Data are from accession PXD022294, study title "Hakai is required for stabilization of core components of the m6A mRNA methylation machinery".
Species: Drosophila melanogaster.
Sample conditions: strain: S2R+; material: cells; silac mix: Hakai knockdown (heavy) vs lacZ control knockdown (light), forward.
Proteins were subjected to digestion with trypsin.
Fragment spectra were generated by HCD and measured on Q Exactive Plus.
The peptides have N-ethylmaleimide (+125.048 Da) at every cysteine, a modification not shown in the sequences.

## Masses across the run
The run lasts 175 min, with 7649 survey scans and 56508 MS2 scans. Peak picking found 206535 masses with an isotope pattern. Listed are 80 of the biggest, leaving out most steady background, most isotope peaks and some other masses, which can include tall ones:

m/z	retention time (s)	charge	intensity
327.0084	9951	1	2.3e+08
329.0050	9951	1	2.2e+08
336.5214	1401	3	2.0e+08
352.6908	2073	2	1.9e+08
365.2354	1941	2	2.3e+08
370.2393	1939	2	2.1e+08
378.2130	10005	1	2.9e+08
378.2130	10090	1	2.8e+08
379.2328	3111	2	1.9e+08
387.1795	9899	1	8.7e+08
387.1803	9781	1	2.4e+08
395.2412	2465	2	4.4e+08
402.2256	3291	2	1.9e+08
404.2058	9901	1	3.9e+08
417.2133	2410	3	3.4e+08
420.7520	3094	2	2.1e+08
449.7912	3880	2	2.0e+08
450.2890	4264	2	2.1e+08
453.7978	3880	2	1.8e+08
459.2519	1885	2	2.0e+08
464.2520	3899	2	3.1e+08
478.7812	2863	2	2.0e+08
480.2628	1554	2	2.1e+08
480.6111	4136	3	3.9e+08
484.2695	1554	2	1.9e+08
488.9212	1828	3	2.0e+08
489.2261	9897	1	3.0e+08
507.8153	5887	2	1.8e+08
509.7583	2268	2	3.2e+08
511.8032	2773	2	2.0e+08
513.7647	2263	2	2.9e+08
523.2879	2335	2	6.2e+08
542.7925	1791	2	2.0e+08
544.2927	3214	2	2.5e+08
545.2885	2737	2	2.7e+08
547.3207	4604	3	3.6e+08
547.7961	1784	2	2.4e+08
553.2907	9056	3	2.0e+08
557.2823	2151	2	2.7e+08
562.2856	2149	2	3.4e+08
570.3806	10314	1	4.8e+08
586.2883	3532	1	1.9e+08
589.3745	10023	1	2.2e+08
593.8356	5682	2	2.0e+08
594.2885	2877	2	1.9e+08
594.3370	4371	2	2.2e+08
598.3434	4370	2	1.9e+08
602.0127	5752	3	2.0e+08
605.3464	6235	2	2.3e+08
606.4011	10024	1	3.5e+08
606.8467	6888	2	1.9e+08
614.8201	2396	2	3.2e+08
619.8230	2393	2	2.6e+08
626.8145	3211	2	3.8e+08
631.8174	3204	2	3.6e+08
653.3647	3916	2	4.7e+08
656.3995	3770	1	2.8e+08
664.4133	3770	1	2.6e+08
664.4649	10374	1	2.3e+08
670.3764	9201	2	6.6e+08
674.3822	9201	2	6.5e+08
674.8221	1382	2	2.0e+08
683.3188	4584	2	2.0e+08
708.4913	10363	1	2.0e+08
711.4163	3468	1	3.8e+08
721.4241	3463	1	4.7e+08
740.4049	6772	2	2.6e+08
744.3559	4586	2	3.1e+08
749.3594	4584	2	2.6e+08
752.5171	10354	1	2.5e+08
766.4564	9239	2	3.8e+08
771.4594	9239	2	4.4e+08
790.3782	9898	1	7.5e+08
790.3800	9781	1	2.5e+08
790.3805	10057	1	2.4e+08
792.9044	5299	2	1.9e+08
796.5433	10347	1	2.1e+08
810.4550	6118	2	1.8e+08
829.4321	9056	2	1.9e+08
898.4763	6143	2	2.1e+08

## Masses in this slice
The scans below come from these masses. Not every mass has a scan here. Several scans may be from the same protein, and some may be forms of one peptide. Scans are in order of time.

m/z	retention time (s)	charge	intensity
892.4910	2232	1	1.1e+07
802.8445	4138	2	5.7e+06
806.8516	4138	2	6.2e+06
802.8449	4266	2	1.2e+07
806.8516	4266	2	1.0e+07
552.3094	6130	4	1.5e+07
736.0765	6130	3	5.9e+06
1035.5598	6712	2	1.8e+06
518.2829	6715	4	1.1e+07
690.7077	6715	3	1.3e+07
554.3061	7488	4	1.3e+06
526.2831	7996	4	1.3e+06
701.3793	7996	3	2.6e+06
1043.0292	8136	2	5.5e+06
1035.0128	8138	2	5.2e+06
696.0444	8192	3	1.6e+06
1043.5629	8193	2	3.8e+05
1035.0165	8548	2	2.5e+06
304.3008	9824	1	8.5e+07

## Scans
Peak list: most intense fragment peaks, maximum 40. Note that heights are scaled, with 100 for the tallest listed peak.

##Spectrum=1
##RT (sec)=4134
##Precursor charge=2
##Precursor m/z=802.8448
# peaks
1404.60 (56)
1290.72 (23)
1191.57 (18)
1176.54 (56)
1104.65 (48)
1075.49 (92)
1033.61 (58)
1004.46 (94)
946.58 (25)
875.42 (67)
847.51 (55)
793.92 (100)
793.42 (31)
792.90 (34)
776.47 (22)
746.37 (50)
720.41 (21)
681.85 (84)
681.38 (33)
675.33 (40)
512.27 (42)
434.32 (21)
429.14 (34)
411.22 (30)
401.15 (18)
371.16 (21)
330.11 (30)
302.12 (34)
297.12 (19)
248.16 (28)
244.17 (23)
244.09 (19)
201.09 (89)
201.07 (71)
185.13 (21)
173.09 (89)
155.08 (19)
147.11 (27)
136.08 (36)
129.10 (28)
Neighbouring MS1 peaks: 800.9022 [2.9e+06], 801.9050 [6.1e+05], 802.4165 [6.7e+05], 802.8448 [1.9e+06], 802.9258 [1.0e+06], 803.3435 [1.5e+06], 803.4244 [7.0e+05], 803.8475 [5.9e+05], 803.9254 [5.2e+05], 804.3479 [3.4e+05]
Peak labels: y(1) +K (147.11), y(2) +T (248.16), y(3) +Y (411.22), y(4) +T (512.27), y(5) +Y (675.33), y(6) +A (746.37), y(7) +E (875.42), y(8) +E (1004.46), y(9) +A (1075.49), y(10) +T (1176.54), y(11) +C (1404.60), b(2) +AE (201.09), b(3) +C (429.14), y(1)-H2O (129.10), a(2) (173.09), a(3) (401.15), int. CT-CO (302.12), int. CT (330.11), imm(Y) (136.08)
Candidates, best first:
1. AECTAEEAYTYTK (99%)
Source protein: Malic enzyme (Men, Q9NIW2)

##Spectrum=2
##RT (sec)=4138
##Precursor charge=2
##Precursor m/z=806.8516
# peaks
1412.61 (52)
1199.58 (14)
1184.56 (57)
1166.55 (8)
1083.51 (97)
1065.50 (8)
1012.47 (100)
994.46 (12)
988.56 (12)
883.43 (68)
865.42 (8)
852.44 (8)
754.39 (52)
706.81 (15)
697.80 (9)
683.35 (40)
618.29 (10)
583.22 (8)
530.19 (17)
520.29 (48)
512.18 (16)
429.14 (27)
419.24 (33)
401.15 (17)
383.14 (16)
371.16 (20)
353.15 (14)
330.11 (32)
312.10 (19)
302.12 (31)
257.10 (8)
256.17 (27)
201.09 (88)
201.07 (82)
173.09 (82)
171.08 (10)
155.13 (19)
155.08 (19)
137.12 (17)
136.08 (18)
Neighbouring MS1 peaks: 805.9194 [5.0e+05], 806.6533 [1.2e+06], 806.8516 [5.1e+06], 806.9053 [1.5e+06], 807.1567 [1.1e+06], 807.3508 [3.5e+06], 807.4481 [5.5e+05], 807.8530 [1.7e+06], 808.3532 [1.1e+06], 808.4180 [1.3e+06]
Compared with scan 1, this peptide measures about 8.01 Da heavier. Shared peaks include scan 1's b(2) and b(3). Moved by the same mass: scan 1's y(1) to 155.13, y(2) to 256.17, y(3) to 419.24, y(4) to 520.29, y(5) to 683.35.
Peak labels: y(1) +K(+8) (155.13), y(2) +T (256.17), y(3) +Y (419.24), y(4) +T (520.29), y(5) +Y (683.35), y(6) +A (754.39), y(7) +E (883.43), y(8) +E (1012.47), y(9) +A (1083.51), y(10) +T (1184.56), y(11) +C (1412.61), y(11)++ (706.81), b(2) +AE (201.09), b(3) +C (429.14), b(4) +T (530.19), y(1)-H2O (137.12), y(7)-H2O (865.42), y(8)-H2O (994.46), y(9)-H2O (1065.50), y(10)-H2O (1166.55), y(11)-H2O++ (697.80), b(4)-H2O (512.18), b(5)-H2O (583.22), a(2) (173.09), a(3) (401.15), int. CT-CO (302.12), int. CT-H2O (312.10), int. CT (330.11), imm(Y) (136.08)
Candidates, best first:
1. AECTAEEAYTYTK(+8) (99%)
Source protein: Malic enzyme (Men, Q9NIW2)

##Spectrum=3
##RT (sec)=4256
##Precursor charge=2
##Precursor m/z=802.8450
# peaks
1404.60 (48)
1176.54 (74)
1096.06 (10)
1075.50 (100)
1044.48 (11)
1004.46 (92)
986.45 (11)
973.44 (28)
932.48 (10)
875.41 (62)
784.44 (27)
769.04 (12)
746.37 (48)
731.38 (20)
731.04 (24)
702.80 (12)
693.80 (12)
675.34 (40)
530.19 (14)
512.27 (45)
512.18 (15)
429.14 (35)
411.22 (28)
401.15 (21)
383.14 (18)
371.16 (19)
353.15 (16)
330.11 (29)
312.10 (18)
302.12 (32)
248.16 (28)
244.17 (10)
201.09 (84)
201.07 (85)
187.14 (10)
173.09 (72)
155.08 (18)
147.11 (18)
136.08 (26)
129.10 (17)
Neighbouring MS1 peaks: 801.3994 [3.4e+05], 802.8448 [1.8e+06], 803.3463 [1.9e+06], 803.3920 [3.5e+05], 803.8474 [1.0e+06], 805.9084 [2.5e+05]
The same precursor as scan 1, but 2 min later. Shared peaks include scan 1's y(4), y(5), y(6), y(7), y(8), y(9), y(10) and y(11).
Peak labels: y(1) +K (147.11), y(2) +T (248.16), y(3) +Y (411.22), y(4) +T (512.27), y(5) +Y (675.34), y(6) +A (746.37), y(7) +E (875.41), y(8) +E (1004.46), y(9) +A (1075.50), y(10) +T (1176.54), y(11) +C (1404.60), y(11)++ (702.80), b(2) +AE (201.09), b(3) +C (429.14), b(4) +T (530.19), y(1)-H2O (129.10), y(8)-H2O (986.45), y(11)-H2O++ (693.80), b(4)-H2O (512.18), a(2) (173.09), a(3) (401.15), int. CT-CO (302.12), int. CT-H2O (312.10), int. CT (330.11), imm(Y) (136.08)
Candidates, best first:
1. AECTAEEAYTYTK (99%)
Source protein: Malic enzyme (Men, Q9NIW2)

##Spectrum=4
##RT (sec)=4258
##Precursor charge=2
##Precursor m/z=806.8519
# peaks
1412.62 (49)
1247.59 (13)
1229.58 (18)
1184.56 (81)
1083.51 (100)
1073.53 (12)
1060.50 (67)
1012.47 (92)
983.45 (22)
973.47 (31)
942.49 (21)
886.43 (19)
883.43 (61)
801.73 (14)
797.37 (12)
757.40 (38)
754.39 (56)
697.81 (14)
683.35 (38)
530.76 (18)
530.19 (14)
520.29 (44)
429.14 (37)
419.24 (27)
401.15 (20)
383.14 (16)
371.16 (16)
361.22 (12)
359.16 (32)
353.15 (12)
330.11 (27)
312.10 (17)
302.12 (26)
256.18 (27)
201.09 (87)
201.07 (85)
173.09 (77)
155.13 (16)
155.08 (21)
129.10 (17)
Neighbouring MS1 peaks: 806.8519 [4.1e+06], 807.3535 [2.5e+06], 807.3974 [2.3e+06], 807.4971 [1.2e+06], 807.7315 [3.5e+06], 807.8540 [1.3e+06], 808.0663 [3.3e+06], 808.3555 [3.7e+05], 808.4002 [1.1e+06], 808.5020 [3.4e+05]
The same precursor as scan 2, but 2 min later. Shared peaks include that scan's y(4), y(5), y(6), y(7), y(8), y(9), y(10) and y(11).
Peak labels: y(1) +K(+8) (155.13), y(2) +T (256.18), y(3) +Y (419.24), y(4) +T (520.29), y(5) +Y (683.35), y(6) +A (754.39), y(7) +E (883.43), y(8) +E (1012.47), y(9) +A (1083.51), y(10) +T (1184.56), y(11) +C (1412.62), b(2) +AE (201.09), b(3) +C (429.14), b(4) +T (530.19), y(11)-H2O++ (697.81), a(2) (173.09), a(3) (401.15), int. CT-CO (302.12), int. CT-H2O (312.10), int. CT (330.11)
Candidates, best first:
1. AECTAEEAYTYTK(+8) (99%)
Source protein: Malic enzyme (Men, Q9NIW2)

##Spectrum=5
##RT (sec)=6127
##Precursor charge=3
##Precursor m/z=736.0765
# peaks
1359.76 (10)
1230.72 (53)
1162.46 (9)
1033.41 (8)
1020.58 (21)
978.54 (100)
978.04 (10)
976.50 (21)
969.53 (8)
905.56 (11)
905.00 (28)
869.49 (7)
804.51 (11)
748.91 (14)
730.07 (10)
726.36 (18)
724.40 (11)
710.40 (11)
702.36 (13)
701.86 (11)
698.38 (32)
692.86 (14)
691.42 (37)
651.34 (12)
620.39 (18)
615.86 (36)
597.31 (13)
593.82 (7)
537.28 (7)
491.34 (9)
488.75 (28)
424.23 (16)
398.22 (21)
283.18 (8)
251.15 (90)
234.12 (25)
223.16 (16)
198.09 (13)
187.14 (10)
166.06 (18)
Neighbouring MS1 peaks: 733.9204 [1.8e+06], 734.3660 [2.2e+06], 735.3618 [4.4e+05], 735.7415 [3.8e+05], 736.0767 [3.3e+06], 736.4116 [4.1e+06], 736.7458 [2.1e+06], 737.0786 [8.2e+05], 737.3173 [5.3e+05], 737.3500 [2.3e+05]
Peak labels: y(4) (491.34), y(5) +E (620.39), y(6) +A (691.42), y(7) +L (804.51), y(8) +T (905.56), y(9) +D (1020.58), y(11) +PI (1230.72), y(11)++ (615.86), y(12) +E (1359.76), y(13)++ +H (748.91), y(15)++ +QL (869.49), y(16)++ +A (905.00), y(17)++ +F (978.54), y(18)+++ +H (698.38), b(2) +LH (251.15), b(3) +F (398.22), b(5) +AQ (597.31), b(6) +L (710.40), b(7)++ +H (424.23), b(8) +E (976.50), b(8)++ (488.75), b(9)++ +P (537.28), b(10)++ +I (593.82), b(11)++ +D (651.34), b(12)++ +T (701.86), y(17)-H2O++ (969.53), b(12)-H2O++ (692.86), a(2) (223.16), precursor-H2O+++ (730.07), b(12)++ isotope (702.36)
Candidates, best first:
1. LHFAQLHEPIDTLAEAVR(+10)K(+8) (99%)
Source protein: Malic enzyme (Men, Q9NIW2)

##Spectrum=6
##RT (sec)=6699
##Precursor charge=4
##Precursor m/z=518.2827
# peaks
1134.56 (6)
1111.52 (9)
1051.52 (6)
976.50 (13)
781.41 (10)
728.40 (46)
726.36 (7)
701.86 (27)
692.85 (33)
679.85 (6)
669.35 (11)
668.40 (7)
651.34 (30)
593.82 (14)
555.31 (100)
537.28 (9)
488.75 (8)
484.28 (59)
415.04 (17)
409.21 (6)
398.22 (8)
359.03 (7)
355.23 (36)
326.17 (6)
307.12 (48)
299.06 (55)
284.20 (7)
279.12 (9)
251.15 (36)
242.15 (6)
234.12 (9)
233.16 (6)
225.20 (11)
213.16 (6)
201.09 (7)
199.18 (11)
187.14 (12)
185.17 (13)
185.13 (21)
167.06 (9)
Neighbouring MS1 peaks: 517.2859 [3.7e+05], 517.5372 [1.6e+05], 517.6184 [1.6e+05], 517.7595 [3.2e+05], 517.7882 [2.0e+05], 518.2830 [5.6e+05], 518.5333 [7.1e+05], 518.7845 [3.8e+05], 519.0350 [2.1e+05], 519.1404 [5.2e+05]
Against scan 5, the neutral mass is about 136.11 Da lighter. Recurring here: that scan's b(2), b(3), b(8), b(8)++, b(9)++, b(10)++, b(11)++ and b(12)++. Shifted by that mass: that scan's y(4) to 355.23 (y(3) here), y(5) to 484.28 (y(4) here), y(6) to 555.31 (y(5) here), y(7) to 668.40 (y(6) here).
Peak labels: y(1) +R(+10) (185.13), y(2) +V (284.20), y(3) +A (355.23), y(4) +E (484.28), y(5) +A (555.31), y(6) +L (668.40), b(2) +LH (251.15), b(3) +F (398.22), b(8) (976.50), b(8)++ (488.75), b(8)+++ (326.17), b(9)++ +P (537.28), b(10)++ +I (593.82), b(11)++ +D (651.34), b(12)++ +T (701.86), y(13)-H2O++ (728.40), b(12)-H2O++ (692.85), int. AE (201.09), int. QL (242.15)
Candidates, best first:
1. LHFAQLHEPIDTLAEAVR(+10) (99%)
Source protein: Malic enzyme (Men, Q9NIW2)

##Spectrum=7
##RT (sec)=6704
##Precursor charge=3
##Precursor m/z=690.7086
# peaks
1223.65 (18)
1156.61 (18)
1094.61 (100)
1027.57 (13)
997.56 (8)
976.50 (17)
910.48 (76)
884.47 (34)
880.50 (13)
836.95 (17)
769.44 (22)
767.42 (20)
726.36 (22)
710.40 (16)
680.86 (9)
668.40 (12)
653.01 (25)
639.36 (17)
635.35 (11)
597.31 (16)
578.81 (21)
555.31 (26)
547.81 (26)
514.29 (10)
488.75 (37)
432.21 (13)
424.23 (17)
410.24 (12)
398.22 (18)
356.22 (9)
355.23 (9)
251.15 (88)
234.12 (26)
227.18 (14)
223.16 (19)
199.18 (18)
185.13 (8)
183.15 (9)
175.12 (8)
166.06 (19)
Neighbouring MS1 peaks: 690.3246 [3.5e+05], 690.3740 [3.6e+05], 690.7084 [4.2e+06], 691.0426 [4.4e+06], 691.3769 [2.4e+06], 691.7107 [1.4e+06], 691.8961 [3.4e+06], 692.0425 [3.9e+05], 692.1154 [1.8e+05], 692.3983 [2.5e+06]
Same neutral mass as scan 6, at another charge and at about the same time. Recurring here: scan 6's b(2), b(3), b(8), b(8)++, y(1), y(3), y(5) and y(6).
Peak labels: y(1) +R(+10) (185.13), y(3) +AV (355.23), y(5) +AE (555.31), y(6) +L (668.40), y(7) +T (769.44), y(8) +D (884.47), y(9) +I (997.56), y(10) +P (1094.61), y(10)++ (547.81), y(11) +E (1223.65), y(12)++ +H (680.86), y(15)++ +AQL (836.95), y(16)++ +F (910.48), y(17)+++ +H (653.01), b(2) +LH (251.15), b(3) +F (398.22), b(5) +AQ (597.31), b(6) +L (710.40), b(7)++ +H (424.23), b(8) +E (976.50), b(8)++ (488.75), a(2) (223.16)
Candidates, best first:
1. LHFAQLHEPIDTLAEAVR(+10) (99%)
Source protein: Malic enzyme (Men, Q9NIW2)

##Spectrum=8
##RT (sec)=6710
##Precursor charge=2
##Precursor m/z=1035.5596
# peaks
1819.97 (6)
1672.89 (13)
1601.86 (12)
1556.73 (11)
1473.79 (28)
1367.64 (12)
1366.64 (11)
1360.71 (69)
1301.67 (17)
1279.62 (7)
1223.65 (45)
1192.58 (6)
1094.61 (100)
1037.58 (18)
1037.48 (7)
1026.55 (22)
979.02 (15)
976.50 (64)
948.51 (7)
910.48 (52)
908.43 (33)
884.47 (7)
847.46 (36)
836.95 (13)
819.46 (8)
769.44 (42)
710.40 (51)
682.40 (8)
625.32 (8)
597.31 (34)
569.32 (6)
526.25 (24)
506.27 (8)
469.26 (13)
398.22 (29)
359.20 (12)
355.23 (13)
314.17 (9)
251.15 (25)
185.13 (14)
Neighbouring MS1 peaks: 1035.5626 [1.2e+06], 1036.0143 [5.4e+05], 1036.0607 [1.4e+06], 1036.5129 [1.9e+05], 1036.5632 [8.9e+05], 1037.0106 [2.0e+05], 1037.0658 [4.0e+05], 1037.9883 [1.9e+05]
Same neutral mass as scan 7, in a different charge state and at about the same time. Recurring here: scan 7's y(1), y(3), y(7), y(8), y(10), y(11), y(15)++ and y(16)++.
Peak labels: y(1) +R(+10) (185.13), y(3) +AV (355.23), y(7) (769.44), y(8) +D (884.47), y(10) +PI (1094.61), y(11) +E (1223.65), y(12) +H (1360.71), y(13) +L (1473.79), y(14) +Q (1601.86), y(15) +A (1672.89), y(15)++ (836.95), y(16) +F (1819.97), y(16)++ (910.48), y(17)++ +H (979.02), b(2) +LH (251.15), b(3) +F (398.22), b(4) +A (469.26), b(5) +Q (597.31), b(6) +L (710.40), b(7) +H (847.46), b(8) +E (976.50), b(11) +PID (1301.67), a(5) (569.32), a(6) (682.40), a(7) (819.46), a(8) (948.51), precursor-H2O++ (1026.55), int. LAE (314.17)
Candidates, best first:
1. LHFAQLHEPIDTLAEAVR(+10) (99%)
Source protein: Malic enzyme (Men, Q9NIW2)

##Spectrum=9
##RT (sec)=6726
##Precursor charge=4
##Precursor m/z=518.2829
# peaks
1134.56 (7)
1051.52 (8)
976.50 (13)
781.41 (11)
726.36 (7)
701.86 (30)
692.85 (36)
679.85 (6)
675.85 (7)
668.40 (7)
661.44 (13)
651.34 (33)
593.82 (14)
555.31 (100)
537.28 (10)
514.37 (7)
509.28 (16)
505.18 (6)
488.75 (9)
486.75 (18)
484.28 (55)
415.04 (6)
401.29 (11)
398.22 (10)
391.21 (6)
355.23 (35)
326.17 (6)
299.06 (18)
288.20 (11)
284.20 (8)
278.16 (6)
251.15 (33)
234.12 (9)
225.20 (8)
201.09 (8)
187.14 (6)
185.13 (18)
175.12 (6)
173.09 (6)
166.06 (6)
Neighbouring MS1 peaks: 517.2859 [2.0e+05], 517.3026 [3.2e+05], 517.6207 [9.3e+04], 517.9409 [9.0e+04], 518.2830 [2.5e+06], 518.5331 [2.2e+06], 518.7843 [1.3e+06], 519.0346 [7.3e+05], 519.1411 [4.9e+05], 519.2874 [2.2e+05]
Same precursor as scan 6 and at about the same time. The peaks in common include that scan's b(11)++, b(12)++, y(1), y(2), y(3), y(4), y(5) and y(6).
Peak labels: y(1) +R(+10) (185.13), y(2) +V (284.20), y(3) +A (355.23), y(4) +E (484.28), y(5) +A (555.31), y(5)++ (278.16), y(6) +L (668.40), b(2) +LH (251.15), b(3) +F (398.22), b(8) (976.50), b(8)++ (488.75), b(8)+++ (326.17), b(9)++ +P (537.28), b(10)++ +I (593.82), b(11)++ +D (651.34), b(12)++ +T (701.86), b(12)-H2O++ (692.85), int. AE-CO (173.09), int. AE (201.09)
Candidates, best first:
1. LHFAQLHEPIDTLAEAVR(+10) (99%)
Source protein: Malic enzyme (Men, Q9NIW2)

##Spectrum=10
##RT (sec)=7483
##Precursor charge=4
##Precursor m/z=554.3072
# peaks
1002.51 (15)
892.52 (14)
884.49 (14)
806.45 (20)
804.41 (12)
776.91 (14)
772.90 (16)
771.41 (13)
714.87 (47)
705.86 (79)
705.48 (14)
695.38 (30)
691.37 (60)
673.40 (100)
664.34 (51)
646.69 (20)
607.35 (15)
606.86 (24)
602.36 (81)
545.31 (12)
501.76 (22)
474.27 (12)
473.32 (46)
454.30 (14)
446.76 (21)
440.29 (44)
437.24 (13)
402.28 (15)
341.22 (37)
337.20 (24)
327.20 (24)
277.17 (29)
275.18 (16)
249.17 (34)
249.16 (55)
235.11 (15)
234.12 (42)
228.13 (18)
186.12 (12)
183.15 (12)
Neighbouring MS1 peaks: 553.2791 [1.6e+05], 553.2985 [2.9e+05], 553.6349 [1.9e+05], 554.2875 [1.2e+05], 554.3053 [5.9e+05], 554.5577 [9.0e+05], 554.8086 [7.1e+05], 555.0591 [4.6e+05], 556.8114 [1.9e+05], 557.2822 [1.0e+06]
Peak labels: y(3) +VRK (402.28), y(4) +A (473.32), y(5) +E (602.36), y(6) +A (673.40), y(6)++ (337.20), y(11)++ (606.86), y(17)+++ (646.69), b(2) +(+26)-LH (277.17), b(7)++ (437.24), b(8) +E (1002.51), b(8)++ (501.76), b(11)++ +PID (664.34), b(12)++ +T (714.87), b(13)++ +L (771.41), b(12)-H2O++ (705.86), a(2) (249.17)
Candidates, best first:
1. (+26)-LHFAQLHEPIDTLAEAVRK (80%)
Source protein: Malic enzyme (Men, Q9NIW2), if the peptide is right

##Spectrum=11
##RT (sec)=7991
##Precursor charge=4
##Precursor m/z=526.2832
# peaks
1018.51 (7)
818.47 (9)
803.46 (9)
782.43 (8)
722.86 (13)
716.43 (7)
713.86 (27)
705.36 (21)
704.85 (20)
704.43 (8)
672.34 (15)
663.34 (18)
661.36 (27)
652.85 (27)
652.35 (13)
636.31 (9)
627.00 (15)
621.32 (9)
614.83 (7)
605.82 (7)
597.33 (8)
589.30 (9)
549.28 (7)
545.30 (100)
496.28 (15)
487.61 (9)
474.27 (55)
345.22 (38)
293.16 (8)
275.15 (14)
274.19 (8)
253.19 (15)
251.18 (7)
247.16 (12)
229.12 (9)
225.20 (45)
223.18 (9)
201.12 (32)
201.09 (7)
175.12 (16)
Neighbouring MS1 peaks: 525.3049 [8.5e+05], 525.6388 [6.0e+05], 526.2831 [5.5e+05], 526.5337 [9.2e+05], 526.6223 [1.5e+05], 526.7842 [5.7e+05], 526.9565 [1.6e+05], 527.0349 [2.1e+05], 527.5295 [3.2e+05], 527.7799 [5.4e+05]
Peak labels: y(1) +R (175.12), y(2) +V (274.19), y(3) +A (345.22), y(4) +E (474.27), y(5) +A (545.30), b(2) +(ac)-LH (293.16), b(8) (1018.51), b(10)++ +PI (614.83), b(11)++ +D (672.34), b(12)++ +T (722.86), b(2)-H2O (275.15), b(9)-H2O++ (549.28), b(10)-H2O++ (605.82), b(11)-H2O++ (663.34), b(12)-H2O++ (713.86), int. AE (201.09), int. ID-CO (201.12), int. ID (229.12)
Candidates, best first:
1. (ac)-LHFAQLHEPIDTLAEAVR (85%)
Source protein: Malic enzyme (Men, Q9NIW2)

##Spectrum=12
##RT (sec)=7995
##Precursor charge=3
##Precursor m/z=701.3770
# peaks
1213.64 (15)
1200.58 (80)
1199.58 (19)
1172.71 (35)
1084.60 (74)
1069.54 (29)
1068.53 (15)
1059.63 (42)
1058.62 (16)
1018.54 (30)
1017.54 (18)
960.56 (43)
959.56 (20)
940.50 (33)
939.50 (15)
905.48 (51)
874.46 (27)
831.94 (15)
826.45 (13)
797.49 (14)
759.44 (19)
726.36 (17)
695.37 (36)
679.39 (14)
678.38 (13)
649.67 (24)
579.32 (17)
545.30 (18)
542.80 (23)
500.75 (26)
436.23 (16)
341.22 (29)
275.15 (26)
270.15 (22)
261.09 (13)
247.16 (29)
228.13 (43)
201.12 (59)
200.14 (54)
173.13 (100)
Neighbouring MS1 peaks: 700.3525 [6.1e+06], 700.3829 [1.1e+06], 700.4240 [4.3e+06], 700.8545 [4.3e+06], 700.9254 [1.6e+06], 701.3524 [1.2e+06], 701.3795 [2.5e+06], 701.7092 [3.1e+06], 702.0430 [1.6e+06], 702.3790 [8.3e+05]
Peak labels: y(5) (545.30), y(7) +TL (759.44), y(8) +D (874.46), y(10) +PI (1084.60), y(10)++ (542.80), y(11) +E (1213.64), y(15)++ (831.94), y(16)++ +F (905.48), y(17)+++ +H (649.67), b(2)-H2O (275.15), b(7)-H2O++ (436.23), b(8)-H2O++ (500.75), precursor-H2O+++ (695.37)
Candidates, best first:
1. (ac)-LHFAQLHEPIDTLAEAVR (30%)
Source protein: Malic enzyme (Men, Q9NIW2), if the peptide is right

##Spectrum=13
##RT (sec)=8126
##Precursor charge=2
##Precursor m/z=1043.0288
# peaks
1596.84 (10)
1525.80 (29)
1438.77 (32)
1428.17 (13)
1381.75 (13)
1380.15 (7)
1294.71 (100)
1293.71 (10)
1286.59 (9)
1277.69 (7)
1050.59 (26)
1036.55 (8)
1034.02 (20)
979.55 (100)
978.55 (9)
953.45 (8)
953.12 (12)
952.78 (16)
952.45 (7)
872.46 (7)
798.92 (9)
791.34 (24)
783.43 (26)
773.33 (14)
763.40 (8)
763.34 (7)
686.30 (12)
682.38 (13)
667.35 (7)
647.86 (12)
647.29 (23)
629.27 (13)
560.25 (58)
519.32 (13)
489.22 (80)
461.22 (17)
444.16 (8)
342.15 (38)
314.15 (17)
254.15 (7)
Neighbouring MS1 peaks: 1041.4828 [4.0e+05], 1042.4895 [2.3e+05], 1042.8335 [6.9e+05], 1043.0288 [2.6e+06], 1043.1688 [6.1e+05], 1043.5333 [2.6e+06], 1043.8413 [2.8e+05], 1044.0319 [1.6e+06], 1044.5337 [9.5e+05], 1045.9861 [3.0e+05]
Peak labels: y(4) (519.32), y(5) +Y (682.38), y(6) +T (783.43), y(8) +PV (979.55), y(9) +A (1050.59), y(11) +PF (1294.71), y(11)++ (647.86), y(12) +S (1381.75), y(13) +G (1438.77), y(14) +S (1525.80), y(14)++ (763.40), y(15) +A (1596.84), y(15)++ (798.92), y(16)++ +F (872.46), b(2) +CI (342.15), b(3) +F (489.22), b(4) +A (560.25), b(5) +S (647.29), b(7) +GS (791.34), y(11)-NH3 (1277.69), b(5)-H2O (629.27), b(6)-H2O (686.30), b(7)-H2O (773.33), a(2) (314.15), a(3) (461.22), a(7) (763.34), precursor-H2O++ (1034.02)
Candidates, best first:
1. CIFASGSPFAPVTYNNK(+8)K(+8) (99%)
Source protein: Malic enzyme (Men, Q9NIW2)

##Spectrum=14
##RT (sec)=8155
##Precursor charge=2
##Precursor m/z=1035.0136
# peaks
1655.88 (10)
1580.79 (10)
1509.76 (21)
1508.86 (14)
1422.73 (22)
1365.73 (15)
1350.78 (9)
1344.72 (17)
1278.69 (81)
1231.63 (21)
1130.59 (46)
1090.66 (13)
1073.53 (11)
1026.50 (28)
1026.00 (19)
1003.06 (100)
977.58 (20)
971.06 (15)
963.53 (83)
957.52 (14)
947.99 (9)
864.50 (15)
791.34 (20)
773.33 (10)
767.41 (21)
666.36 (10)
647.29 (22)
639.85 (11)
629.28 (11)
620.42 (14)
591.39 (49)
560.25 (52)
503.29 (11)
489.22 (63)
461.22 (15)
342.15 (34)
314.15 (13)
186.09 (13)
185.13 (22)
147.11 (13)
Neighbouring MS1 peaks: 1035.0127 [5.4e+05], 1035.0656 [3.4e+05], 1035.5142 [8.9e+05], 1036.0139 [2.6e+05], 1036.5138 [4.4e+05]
Relative to scan 13, the neutral mass is about 16.03 Da lighter. Recurring here: scan 13's b(2), b(3), b(4), b(5) and b(7). Moved by the same mass: that scan's y(4) to 503.29, y(5) to 666.36, y(6) to 767.41, y(8) to 963.53, y(11) to 1278.69.
Peak labels: y(1) +K (147.11), y(4) +NNK (503.29), y(5) +Y (666.36), y(6) +T (767.41), y(8) +PV (963.53), y(11) +PFA (1278.69), y(11)++ (639.85), y(12) +S (1365.73), y(13) +G (1422.73), y(14) +S (1509.76), b(2) +CI (342.15), b(3) +F (489.22), b(4) +A (560.25), b(5) +S (647.29), b(7) +GS (791.34), b(5)-H2O (629.28), b(7)-H2O (773.33), a(2) (314.15), a(3) (461.22), precursor-NH3++ (1026.50)
Candidates, best first:
1. CIFASGSPFAPVTYNNKK (99%)
Source protein: Malic enzyme (Men, Q9NIW2)

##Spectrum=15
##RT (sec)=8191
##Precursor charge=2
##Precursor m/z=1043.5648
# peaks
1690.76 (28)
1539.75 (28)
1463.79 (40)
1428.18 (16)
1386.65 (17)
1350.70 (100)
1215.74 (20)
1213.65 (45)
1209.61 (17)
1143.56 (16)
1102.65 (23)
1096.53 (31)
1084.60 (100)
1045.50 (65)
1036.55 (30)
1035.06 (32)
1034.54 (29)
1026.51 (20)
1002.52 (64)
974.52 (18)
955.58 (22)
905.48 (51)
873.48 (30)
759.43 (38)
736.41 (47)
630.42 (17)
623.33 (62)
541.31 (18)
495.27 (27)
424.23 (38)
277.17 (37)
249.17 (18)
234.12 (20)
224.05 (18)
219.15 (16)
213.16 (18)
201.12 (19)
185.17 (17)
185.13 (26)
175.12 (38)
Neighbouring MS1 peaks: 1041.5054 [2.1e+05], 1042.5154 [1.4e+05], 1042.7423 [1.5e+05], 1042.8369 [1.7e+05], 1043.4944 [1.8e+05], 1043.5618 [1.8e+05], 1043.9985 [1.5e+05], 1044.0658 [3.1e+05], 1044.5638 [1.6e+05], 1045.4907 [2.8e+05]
Relative to scan 11, this peptide measures about 15.99 Da lighter. Shared peaks include scan 11's y(1). Moved by the same mass: scan 11's b(2) to 277.17, b(8) to 1002.52.
Peak labels: y(1) +R (175.12), y(7) (759.43), y(10) +PID (1084.60), y(11) +E (1213.65), y(12) +H (1350.70), y(13) +L (1463.79), y(16)++ +FAQ (905.48), b(2) +(+26)-LH (277.17), b(3) +F (424.23), b(4) +A (495.27), b(5) +Q (623.33), b(6) +L (736.41), b(7) +H (873.48), b(8) +E (1002.52), a(2) (249.17), a(8) (974.52), precursor-NH3++ (1035.06), int. LA (185.13)
Candidates, best first:
1. (+26)-LHFAQLHEPIDTLAEAVR (90%)
Source protein: Malic enzyme (Men, Q9NIW2)

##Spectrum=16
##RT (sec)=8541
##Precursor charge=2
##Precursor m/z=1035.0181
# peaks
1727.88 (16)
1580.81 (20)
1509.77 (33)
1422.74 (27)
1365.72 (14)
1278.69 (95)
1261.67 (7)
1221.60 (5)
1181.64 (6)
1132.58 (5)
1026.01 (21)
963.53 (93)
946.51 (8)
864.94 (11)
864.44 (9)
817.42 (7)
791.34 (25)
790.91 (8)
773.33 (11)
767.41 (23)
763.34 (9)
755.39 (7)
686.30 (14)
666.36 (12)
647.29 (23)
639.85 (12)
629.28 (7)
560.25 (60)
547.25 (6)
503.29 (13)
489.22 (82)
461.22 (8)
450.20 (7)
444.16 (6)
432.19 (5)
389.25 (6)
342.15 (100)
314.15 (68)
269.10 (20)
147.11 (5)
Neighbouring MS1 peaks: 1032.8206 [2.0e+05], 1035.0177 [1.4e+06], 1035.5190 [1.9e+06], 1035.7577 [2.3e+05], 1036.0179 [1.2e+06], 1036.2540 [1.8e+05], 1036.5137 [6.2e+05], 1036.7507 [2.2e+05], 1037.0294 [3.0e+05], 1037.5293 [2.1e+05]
Same precursor as scan 14, but 6 min later. Recurring here: that scan's y(5), y(6), y(8), y(11), y(11)++, y(12), y(13) and y(14).
Peak labels: y(1) +K (147.11), y(3) +NK (389.25), y(4) +N (503.29), y(5) +Y (666.36), y(6) +T (767.41), y(8) +PV (963.53), y(10) +FA (1181.64), y(11) +P (1278.69), y(11)++ (639.85), y(12) +S (1365.72), y(13) +G (1422.74), y(14) +S (1509.77), y(14)++ (755.39), y(15) +A (1580.81), y(15)++ (790.91), y(16) +F (1727.88), y(16)++ (864.44), b(2) +CI (342.15), b(3) +F (489.22), b(4) +A (560.25), b(5) +S (647.29), b(7) +GS (791.34), y(8)-NH3 (946.51), b(5)-H2O (629.28), b(6)-H2O (686.30), b(7)-H2O (773.33), a(2) (314.15), a(3) (461.22), a(7) (763.34), precursor-H2O++ (1026.01), y(16)++ isotope (864.94)
Candidates, best first:
1. CIFASGSPFAPVTYNNKK (99%)
Source protein: Malic enzyme (Men, Q9NIW2)

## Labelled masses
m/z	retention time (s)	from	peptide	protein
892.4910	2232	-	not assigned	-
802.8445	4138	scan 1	AECTAEEAYTYTK	Men
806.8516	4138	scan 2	AECTAEEAYTYTK(+8)	Men
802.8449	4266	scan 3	AECTAEEAYTYTK	Men
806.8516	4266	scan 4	AECTAEEAYTYTK(+8)	Men
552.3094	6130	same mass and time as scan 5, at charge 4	LHFAQLHEPIDTLAEAVR(+10)K(+8)	Men
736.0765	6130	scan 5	LHFAQLHEPIDTLAEAVR(+10)K(+8)	Men
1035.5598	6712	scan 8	LHFAQLHEPIDTLAEAVR(+10)	Men
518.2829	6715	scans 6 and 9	LHFAQLHEPIDTLAEAVR(+10)	Men
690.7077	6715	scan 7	LHFAQLHEPIDTLAEAVR(+10)	Men
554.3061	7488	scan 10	(+26)-LHFAQLHEPIDTLAEAVRK (uncertain)	Men, if the peptide is right
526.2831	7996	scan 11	(ac)-LHFAQLHEPIDTLAEAVR	Men
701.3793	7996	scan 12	(ac)-LHFAQLHEPIDTLAEAVR (only a guess)	Men, if the peptide is right
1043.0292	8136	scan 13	CIFASGSPFAPVTYNNK(+8)K(+8)	Men
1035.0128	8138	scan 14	CIFASGSPFAPVTYNNKK	Men
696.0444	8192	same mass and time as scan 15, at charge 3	(+26)-LHFAQLHEPIDTLAEAVR	Men
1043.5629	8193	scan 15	(+26)-LHFAQLHEPIDTLAEAVR	Men
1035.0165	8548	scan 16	CIFASGSPFAPVTYNNKK	Men
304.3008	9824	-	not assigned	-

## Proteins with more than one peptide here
- Scans 1, 2, 3, 4, 5, 6, 7, 8, 9, 11, 13, 14, 15 and 16: 4 peptides of Malic enzyme (Men, Q9NIW2). These scans cover residues 557-575, 618-630 and 633-650 of its 763 residues. Scans 10 and 12 may belong here too.